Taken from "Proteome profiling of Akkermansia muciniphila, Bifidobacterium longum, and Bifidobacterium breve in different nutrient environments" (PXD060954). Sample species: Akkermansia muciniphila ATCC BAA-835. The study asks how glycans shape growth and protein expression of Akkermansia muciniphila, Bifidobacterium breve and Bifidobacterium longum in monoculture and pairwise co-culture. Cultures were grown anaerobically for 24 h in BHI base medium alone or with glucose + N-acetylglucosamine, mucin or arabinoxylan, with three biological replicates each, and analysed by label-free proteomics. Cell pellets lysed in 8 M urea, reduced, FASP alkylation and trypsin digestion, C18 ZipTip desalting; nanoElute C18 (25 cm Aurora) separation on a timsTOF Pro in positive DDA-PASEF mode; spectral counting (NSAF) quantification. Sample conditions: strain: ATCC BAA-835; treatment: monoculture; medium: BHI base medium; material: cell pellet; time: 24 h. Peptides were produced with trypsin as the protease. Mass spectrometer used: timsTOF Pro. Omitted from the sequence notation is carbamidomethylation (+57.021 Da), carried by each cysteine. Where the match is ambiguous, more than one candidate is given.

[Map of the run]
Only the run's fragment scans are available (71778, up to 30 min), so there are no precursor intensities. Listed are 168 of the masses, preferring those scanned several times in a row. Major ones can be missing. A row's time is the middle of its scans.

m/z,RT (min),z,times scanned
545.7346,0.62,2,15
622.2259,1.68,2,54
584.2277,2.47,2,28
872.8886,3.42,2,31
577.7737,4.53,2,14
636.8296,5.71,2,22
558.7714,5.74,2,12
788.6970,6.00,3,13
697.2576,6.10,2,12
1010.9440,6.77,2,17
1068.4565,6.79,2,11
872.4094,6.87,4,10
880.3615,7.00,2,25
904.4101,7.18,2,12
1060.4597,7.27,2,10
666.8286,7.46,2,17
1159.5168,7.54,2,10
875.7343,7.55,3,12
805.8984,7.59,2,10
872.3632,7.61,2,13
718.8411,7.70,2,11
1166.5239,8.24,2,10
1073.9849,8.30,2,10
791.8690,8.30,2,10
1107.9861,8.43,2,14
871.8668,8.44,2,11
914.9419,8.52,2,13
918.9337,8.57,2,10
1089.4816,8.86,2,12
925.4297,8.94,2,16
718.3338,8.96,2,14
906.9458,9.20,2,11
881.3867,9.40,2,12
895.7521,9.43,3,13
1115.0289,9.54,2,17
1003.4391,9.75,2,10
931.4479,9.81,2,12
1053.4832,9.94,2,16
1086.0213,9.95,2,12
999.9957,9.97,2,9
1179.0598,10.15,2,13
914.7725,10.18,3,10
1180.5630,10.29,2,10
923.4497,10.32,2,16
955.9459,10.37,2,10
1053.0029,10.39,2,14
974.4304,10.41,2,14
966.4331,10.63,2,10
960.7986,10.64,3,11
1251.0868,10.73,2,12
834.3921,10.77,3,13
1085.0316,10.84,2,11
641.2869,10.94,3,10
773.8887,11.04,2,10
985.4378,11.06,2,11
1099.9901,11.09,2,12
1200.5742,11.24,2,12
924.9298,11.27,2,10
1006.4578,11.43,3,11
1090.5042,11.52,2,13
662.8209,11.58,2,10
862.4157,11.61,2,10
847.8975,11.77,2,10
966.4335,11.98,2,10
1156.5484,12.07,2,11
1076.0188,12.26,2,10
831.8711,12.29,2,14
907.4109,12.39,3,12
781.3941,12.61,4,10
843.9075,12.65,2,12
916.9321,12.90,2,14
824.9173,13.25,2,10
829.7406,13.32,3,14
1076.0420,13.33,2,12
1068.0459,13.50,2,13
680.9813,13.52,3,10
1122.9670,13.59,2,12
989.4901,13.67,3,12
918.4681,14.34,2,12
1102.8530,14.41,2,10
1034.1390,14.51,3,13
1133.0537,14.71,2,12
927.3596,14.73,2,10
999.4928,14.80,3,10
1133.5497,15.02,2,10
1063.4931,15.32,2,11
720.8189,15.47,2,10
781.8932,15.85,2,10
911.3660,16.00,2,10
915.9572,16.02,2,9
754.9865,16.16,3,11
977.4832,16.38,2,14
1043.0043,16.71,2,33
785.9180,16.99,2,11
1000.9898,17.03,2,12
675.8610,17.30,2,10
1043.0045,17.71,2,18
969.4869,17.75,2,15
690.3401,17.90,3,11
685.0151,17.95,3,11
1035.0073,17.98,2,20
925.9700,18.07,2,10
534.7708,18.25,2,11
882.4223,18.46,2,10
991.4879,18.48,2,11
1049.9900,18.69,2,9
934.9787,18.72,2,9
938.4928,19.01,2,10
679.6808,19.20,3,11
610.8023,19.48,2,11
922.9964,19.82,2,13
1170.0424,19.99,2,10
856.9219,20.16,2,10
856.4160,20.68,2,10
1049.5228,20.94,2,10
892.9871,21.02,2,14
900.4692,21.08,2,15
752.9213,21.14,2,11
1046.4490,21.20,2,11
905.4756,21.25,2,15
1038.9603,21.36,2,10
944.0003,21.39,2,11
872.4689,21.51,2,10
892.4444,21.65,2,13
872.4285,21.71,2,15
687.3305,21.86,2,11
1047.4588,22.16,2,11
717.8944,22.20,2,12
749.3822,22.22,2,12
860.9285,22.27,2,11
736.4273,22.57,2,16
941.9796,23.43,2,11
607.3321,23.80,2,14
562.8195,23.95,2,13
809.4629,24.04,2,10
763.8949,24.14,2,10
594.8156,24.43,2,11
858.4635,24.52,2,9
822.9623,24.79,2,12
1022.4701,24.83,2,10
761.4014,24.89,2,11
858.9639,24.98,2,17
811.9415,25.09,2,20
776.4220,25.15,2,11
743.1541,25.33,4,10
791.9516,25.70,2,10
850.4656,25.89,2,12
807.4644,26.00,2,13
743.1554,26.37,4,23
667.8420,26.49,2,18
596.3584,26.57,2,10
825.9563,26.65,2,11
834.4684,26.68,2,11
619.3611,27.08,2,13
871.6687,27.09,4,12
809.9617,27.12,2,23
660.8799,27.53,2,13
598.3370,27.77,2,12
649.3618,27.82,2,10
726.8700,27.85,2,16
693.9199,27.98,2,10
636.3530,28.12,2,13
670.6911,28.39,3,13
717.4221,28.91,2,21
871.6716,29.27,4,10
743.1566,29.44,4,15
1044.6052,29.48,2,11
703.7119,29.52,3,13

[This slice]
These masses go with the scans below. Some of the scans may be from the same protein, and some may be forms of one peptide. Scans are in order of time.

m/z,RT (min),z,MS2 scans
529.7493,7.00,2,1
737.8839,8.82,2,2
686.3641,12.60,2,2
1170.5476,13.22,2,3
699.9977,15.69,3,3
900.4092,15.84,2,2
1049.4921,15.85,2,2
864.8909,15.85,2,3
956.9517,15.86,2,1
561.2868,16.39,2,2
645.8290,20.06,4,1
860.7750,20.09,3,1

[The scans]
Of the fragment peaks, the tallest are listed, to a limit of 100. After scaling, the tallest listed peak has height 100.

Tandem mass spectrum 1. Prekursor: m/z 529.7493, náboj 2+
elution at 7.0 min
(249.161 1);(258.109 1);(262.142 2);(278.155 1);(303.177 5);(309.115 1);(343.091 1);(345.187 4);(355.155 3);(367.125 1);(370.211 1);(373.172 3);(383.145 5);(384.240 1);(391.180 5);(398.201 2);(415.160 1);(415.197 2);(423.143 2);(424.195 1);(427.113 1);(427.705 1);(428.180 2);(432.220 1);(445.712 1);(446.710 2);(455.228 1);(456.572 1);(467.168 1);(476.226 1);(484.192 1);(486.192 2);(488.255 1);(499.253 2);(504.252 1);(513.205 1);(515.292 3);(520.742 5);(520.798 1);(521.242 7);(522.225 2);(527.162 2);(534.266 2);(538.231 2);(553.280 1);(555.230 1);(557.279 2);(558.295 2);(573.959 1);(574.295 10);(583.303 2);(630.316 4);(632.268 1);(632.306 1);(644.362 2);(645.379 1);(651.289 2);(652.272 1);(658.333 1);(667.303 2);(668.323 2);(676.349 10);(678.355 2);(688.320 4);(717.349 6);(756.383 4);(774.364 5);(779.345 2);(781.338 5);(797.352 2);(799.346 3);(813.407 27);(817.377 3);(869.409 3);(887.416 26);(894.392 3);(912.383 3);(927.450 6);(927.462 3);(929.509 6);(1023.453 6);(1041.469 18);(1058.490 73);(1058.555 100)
Candidates:
1. MNHTALEDK: high
Protein: Ribonuclease 3 (rnc, B2UPF8)
Ion assignments: 262.142 [y2], 391.180 [y3], 676.349 [y6], 813.407 [y7], 927.450 [y8], 383.145 [b3], 484.192 [b4], 555.230 [b5], 668.323 [b6], 797.352 [b7], 912.383 [b8], 373.172 [y3-H2O], 658.333 [y6-H2O], 398.201 [y7-H2O 2+], 455.228 [y8-H2O 2+], 467.168 [b4-NH3], 651.289 [b6-NH3], 779.345 [b7-H2O], 355.155 [a3], 520.742 [p-H2O 2+], 521.242 [p-NH3 2+], 1058.490 [p]

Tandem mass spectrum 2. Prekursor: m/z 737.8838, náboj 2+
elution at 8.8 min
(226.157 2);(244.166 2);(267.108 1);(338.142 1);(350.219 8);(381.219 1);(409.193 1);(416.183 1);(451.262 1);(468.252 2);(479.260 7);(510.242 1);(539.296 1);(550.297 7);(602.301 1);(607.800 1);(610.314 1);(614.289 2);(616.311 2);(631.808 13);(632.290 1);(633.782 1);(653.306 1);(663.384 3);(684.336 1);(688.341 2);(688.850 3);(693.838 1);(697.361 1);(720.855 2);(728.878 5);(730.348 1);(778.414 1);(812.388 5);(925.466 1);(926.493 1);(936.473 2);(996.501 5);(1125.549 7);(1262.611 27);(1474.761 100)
Candidates:
1. VLHEALDSAASHPK: high
Protein: Ribonuclease 3 (rnc, B2UPF8)
Ion assignments: 244.166 [y2], 381.219 [y3], 468.252 [y4], 539.296 [y5], 697.361 [y7], 812.388 [y8], 925.466 [y9], 996.501 [y10], 1125.549 [y11], 1262.611 [y12], 631.808 [y12 2+], 688.341 [y13 2+], 350.219 [b3], 479.260 [b4], 550.297 [b5], 663.384 [b6], 778.414 [b7], 936.473 [b9], 616.311 [b12 2+], 451.262 [a4], 728.878 [p-H2O 2+], 1474.761 [p], 267.108 [HE internal], 338.142 [HEA internal]

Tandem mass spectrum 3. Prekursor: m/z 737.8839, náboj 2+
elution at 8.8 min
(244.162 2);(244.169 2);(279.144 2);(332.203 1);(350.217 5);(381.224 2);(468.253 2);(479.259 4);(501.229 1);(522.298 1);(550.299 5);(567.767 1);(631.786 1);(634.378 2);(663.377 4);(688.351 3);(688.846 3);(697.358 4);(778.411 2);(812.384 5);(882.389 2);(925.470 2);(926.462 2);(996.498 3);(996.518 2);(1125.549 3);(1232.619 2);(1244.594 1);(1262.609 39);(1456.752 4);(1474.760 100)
The same precursor as scan 2 and at about the same time. The peaks in common include that scan's y4, y7, y8, y9, y10, y11, y12 and y13 2+.
Candidates:
1. VLHEALDSAASHPK: high
Protein: Ribonuclease 3 (rnc, B2UPF8)
Ion assignments: 244.162 [y2], 381.224 [y3], 468.253 [y4], 697.358 [y7], 812.384 [y8], 925.470 [y9], 996.518 [y10], 1125.549 [y11], 1262.609 [y12], 688.351 [y13 2+], 350.217 [b3], 479.259 [b4], 550.299 [b5], 663.377 [b6], 778.411 [b7], 1244.594 [y12-H2O], 332.203 [b3-H2O], 522.298 [a5], 1474.760 [p], 688.846 [y13 2+ M+1]

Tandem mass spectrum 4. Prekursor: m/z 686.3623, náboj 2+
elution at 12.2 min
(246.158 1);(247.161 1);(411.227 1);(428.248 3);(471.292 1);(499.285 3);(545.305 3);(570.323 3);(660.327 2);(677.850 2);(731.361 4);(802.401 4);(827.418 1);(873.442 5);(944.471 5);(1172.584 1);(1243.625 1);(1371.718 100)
Candidates:
1. KAEVAAAADALDAR: high
Protein: Ribonuclease 3 (rnc, B2UPF8)
Ion assignments: 246.158 [y2], 545.305 [y5], 660.327 [y6], 731.361 [y7], 802.401 [y8], 873.442 [y9], 944.471 [y10], 1172.584 [y12], 1243.625 [y13], 428.248 [b4], 499.285 [b5], 570.323 [b6], 827.418 [b9], 411.227 [b4-NH3], 471.292 [a5], 677.850 [p-NH3 2+], 1371.718 [p]

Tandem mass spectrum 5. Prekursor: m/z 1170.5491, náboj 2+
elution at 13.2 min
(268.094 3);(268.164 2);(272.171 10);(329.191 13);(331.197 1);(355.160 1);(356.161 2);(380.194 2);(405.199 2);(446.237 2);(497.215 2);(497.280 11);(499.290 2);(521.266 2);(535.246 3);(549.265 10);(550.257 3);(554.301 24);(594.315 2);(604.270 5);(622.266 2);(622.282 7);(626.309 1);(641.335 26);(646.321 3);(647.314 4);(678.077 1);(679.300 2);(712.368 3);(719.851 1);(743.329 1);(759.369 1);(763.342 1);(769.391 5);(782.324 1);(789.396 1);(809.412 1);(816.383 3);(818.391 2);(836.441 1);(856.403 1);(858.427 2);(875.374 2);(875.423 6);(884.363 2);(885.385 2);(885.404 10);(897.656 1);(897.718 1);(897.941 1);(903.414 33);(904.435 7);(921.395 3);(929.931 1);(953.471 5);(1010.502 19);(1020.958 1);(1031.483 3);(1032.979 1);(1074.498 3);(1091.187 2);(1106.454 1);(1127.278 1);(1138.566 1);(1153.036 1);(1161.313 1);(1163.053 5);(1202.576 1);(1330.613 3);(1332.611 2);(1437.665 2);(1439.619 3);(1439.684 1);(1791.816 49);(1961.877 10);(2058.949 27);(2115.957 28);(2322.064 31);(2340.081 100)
Candidates: unidentified

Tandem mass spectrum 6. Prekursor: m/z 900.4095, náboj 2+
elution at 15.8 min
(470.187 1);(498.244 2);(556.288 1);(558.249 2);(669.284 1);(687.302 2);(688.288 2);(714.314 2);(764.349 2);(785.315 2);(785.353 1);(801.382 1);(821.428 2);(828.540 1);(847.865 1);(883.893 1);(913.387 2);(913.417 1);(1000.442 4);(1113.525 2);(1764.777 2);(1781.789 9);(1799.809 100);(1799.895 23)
Candidates:
1. AQTEQEISQAESHDAR: fairly high
Protein: Lipoprotein (Amuc_1486, B2UL35)
Ion assignments: 498.244 [y4], 714.314 [y6], 785.353 [y7], 913.417 [y8], 1000.442 [y9], 1113.525 [y10], 558.249 [b5], 687.302 [b6], 669.284 [b6-H2O], 1799.809 [p]

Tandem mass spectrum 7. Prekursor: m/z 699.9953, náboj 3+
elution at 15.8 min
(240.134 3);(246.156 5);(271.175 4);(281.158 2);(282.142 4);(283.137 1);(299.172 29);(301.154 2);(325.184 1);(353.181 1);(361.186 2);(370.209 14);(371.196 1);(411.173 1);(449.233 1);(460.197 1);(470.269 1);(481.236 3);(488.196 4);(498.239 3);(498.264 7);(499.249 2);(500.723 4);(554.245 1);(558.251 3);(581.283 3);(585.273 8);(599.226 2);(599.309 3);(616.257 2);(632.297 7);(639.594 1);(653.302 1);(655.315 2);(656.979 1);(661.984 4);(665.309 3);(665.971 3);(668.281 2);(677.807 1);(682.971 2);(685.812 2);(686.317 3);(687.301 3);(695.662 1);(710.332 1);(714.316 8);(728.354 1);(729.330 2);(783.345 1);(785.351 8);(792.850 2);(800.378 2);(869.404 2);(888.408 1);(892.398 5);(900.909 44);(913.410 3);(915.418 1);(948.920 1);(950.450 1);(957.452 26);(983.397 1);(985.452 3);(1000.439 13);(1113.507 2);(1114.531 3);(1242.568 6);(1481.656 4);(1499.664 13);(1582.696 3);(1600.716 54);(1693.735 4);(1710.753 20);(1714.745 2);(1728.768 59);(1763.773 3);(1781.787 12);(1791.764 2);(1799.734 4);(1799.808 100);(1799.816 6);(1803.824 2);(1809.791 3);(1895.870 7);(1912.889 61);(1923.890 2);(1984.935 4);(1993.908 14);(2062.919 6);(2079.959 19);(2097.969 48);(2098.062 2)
Compared with scan 6, this peptide measures about 298.16 Da heavier. Shared peaks include that scan's y4, y6, y7, y8, y9 and y10. Moved by the same mass: that scan's b6 to 985.452 (b9 here).
Candidates:
1. NALAQTEQEISQAESHDAR: high
Protein: Lipoprotein (Amuc_1486, B2UL35)
Ion assignments: 246.156 [y2], 361.186 [y3], 498.239 [y4], 585.273 [y5], 714.316 [y6], 785.351 [y7], 913.410 [y8], 1000.439 [y9], 500.723 [y9 2+], 1113.507 [y10], 1242.568 [y11], 685.812 [y12 2+], 1499.664 [y13], 1728.768 [y15], 1799.816 [y16], 1912.889 [y17], 661.984 [y18 3+], 299.172 [b3], 370.209 [b4], 498.264 [b5], 599.309 [b6], 728.354 [b7], 985.452 [b9], 1600.716 [b15], 869.404 [b16 2+], 1923.890 [b18], 1481.656 [y13-H2O], 1582.696 [y14-H2O], 1710.753 [y15-H2O], 1781.787 [y16-H2O], 1895.870 [y17-NH3], 281.158 [b3-H2O], 282.142 [b3-NH3], 353.181 [b4-NH3], 481.236 [b5-NH3], 271.175 [a3], 470.269 [a5], 2097.969 [p], 488.196 [TEQE internal], 686.317 [y12 2+ M+1]

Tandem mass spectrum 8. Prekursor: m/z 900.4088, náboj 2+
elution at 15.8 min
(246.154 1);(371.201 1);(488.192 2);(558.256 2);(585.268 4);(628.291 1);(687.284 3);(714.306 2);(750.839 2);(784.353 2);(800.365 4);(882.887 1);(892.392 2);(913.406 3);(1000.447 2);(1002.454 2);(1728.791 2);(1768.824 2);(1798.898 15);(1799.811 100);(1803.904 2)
Same precursor as scan 6 and at about the same time. The peaks in common include that scan's b5, y6, y8 and y9.
Candidates:
1. AQTEQEISQAESHDAR: high
Protein: Lipoprotein (Amuc_1486, B2UL35)
Ion assignments: 246.154 [y2], 585.268 [y5], 714.306 [y6], 913.406 [y8], 1000.447 [y9], 1728.791 [y15], 558.256 [b5], 687.284 [b6], 800.365 [b7]

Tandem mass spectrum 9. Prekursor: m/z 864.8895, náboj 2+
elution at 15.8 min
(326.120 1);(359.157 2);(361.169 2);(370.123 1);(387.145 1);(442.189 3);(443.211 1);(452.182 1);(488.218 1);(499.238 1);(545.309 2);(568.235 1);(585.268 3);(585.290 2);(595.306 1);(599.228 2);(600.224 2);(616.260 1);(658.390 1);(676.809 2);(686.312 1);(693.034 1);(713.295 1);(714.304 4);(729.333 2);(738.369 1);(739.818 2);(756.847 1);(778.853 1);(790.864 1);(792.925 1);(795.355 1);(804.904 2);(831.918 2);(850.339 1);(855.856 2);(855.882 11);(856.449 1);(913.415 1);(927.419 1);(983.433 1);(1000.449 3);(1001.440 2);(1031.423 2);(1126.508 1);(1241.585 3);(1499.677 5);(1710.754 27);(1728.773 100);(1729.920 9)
Relative to scan 8, the neutral mass is about 71.04 Da lighter. Shared peaks include that scan's y5, y8 and y9. Moved by the same mass: scan 8's b6 to 616.260 (b5 here).
Candidates:
1. QTEQEISQAESHDAR: fairly high
Protein: Lipoprotein (Amuc_1486, B2UL35)
Ion assignments: 585.268 [y5], 913.415 [y8], 1000.449 [y9], 1499.677 [y13], 359.157 [b3], 616.260 [b5], 983.433 [y9-NH3], 676.809 [y12-H2O 2+], 599.228 [b5-NH3], 927.419 [b8-NH3], 1126.508 [b10-H2O], 855.882 [p-H2O 2+], 1728.773 [p]

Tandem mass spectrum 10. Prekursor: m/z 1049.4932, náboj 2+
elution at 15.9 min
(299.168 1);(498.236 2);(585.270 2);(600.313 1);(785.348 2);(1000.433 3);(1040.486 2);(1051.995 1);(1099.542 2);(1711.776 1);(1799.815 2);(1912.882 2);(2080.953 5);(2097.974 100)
Same neutral mass as scan 7, at another charge and at about the same time. Recurring here: that scan's b3, y4, y5, y7, y9, y16 and y17.
Candidates:
1. NALAQTEQEISQAESHDAR: fairly high
Protein: Lipoprotein (Amuc_1486, B2UL35)
Ion assignments: 498.236 [y4], 585.270 [y5], 785.348 [y7], 1000.433 [y9], 1799.815 [y16], 1912.882 [y17], 299.168 [b3], 1040.486 [p-H2O 2+], 2097.974 [p]

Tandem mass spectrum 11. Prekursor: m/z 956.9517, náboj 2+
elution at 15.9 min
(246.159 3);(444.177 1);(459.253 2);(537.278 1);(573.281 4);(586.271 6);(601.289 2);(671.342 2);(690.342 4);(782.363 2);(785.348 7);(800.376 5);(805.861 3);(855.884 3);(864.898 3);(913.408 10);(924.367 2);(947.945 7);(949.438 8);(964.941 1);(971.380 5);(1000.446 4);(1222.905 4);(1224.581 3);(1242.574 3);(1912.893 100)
Compared with scan 6, the neutral mass is about 113.08 Da heavier. Shared peaks include scan 6's y7, y8 and y9. Moved by the same mass: that scan's b5 to 671.342 (b6 here), b6 to 800.376 (b7 here).
Candidates:
1. LAQTEQEISQAESHDAR: fairly high
Protein: Lipoprotein (Amuc_1486, B2UL35)
Ion assignments: 246.159 [y2], 785.348 [y7], 913.408 [y8], 1000.446 [y9], 1242.574 [y11], 864.898 [y15 2+], 671.342 [b6], 800.376 [b7], 1224.581 [y11-H2O], 855.884 [y15-H2O 2+], 782.363 [b7-H2O], 947.945 [p-H2O 2+], 1912.893 [p]

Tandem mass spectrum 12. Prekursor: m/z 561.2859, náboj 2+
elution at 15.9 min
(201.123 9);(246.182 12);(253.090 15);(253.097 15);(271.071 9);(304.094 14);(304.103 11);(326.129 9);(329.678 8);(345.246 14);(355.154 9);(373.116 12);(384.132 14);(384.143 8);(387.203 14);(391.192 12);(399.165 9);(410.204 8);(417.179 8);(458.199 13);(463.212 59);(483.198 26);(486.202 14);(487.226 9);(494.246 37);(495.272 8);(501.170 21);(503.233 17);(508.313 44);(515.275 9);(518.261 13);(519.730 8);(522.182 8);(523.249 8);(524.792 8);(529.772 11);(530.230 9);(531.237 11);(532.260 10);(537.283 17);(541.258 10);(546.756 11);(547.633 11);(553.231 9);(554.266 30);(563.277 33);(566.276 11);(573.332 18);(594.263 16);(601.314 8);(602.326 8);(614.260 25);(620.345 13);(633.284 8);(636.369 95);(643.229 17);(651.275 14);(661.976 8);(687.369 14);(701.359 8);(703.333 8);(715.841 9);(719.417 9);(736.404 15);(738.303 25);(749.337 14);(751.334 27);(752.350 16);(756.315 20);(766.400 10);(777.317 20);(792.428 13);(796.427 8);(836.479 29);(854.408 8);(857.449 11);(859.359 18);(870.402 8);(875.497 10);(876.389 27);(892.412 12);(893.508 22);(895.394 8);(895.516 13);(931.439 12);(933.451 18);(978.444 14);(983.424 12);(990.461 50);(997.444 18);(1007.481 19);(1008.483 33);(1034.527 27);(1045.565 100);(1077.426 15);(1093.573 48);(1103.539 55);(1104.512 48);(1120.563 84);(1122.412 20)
Candidates: no confident match

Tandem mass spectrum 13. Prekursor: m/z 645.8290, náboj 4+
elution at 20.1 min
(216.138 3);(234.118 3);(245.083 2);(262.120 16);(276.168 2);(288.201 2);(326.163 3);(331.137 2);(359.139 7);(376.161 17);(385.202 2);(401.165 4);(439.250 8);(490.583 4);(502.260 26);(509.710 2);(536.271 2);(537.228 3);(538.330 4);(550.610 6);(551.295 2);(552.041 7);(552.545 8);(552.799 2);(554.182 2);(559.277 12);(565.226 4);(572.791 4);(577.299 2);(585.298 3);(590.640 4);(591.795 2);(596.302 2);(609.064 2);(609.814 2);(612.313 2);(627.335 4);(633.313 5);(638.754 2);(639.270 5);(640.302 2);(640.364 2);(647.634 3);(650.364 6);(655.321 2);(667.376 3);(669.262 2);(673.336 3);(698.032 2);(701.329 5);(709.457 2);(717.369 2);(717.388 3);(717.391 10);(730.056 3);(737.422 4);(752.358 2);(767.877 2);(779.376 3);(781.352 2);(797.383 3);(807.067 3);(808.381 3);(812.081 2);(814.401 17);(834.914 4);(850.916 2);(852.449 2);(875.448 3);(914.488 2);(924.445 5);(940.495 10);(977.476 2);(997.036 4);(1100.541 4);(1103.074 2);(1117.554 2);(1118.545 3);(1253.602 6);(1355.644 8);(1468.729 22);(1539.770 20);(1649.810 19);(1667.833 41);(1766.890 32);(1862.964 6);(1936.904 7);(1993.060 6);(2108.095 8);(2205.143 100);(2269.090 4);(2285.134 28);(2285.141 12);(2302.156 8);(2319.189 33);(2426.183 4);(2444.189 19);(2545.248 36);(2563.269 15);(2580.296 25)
Candidates:
1. FNNPDLLVQALTHPSTDSKPETR: high
Protein: Ribonuclease 3 (rnc, B2UPF8)
Ion assignments: 276.168 [y2], 502.260 [y4], 717.388 [y6], 1117.554 [y10], 559.277 [y10 2+], 1355.644 [y12], 1468.729 [y13], 1539.770 [y14], 1667.833 [y15], 1766.890 [y16], 940.495 [y17 2+], 627.335 [y17 3+], 1993.060 [y18], 997.036 [y18 2+], 2108.095 [y19], 2205.143 [y20], 1103.074 [y20 2+], 552.041 [y20 4+], 2319.189 [y21], 609.064 [y22 4+], 262.120 [b2], 376.161 [b3], 701.329 [b6], 814.401 [b7], 1649.810 [y15-H2O], 875.448 [y16-NH3 2+], 1862.964 [y17-NH3], 2302.156 [y21-NH3], 359.139 [b3-NH3], 797.383 [b7-NH3], 2580.296 [p], 401.165 [PSTD internal]

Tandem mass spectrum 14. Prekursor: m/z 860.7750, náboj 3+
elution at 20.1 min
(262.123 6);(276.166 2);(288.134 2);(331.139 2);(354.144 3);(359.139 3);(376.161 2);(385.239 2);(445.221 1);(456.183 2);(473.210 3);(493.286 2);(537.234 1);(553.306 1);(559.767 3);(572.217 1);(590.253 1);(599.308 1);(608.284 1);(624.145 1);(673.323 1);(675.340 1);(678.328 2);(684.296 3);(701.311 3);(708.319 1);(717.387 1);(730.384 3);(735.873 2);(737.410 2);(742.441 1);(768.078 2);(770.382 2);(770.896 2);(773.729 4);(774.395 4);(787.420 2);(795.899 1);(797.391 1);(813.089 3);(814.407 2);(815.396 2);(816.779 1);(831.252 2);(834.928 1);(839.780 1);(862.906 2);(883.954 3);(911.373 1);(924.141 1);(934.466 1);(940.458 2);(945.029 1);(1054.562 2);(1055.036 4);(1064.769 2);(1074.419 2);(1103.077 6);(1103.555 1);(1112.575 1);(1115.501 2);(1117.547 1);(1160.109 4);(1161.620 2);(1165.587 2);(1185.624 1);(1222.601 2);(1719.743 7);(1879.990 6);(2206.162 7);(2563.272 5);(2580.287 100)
Same neutral mass as scan 13, at another charge and at about the same time. The peaks in common include that scan's b2, b3, b7, y2, y6, y10 and y20 2+.
Candidates:
1. FNNPDLLVQALTHPSTDSKPETR: high
Protein: Ribonuclease 3 (rnc, B2UPF8)
Ion assignments: 276.166 [y2], 717.387 [y6], 1117.547 [y10], 678.328 [y12 2+], 770.382 [y14 2+], 883.954 [y16 2+], 1879.990 [y17], 1054.562 [y19 2+], 1103.077 [y20 2+], 1160.109 [y21 2+], 262.123 [b2], 376.161 [b3], 473.210 [b4], 814.407 [b7], 1112.575 [b10], 815.396 [y7-NH3], 359.139 [b3-NH3], 456.183 [b4-NH3], 684.296 [b6-NH3], 797.391 [b7-NH3], 445.221 [a4], 2580.287 [p]

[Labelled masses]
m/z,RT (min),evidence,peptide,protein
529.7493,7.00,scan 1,MNHTALEDK,rnc
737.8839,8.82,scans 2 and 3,VLHEALDSAASHPK,rnc
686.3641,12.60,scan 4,KAEVAAAADALDAR,rnc
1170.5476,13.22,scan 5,unknown,-
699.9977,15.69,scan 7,NALAQTEQEISQAESHDAR,Lipoprotein (B2UL35)
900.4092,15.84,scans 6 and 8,AQTEQEISQAESHDAR,Lipoprotein (B2UL35)
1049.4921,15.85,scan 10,NALAQTEQEISQAESHDAR,Lipoprotein (B2UL35)
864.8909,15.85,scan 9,QTEQEISQAESHDAR,Lipoprotein (B2UL35)
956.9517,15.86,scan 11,LAQTEQEISQAESHDAR,Lipoprotein (B2UL35)
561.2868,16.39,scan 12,unknown,-
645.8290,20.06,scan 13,FNNPDLLVQALTHPSTDSKPETR,rnc
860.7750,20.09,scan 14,FNNPDLLVQALTHPSTDSKPETR,rnc

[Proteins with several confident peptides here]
- Scans 1, 2, 3, 4, 13 and 14: 4 peptides of Ribonuclease 3 (rnc, B2UPF8). These scans cover residues 1-9, 14-36, 141-154 and 211-224 of its 231 residues.
- Scans 6, 7, 8, 9, 10 and 11: 4 peptides of Lipoprotein (Amuc_1486, B2UL35). These scans cover residues 56-74 of its 153 residues.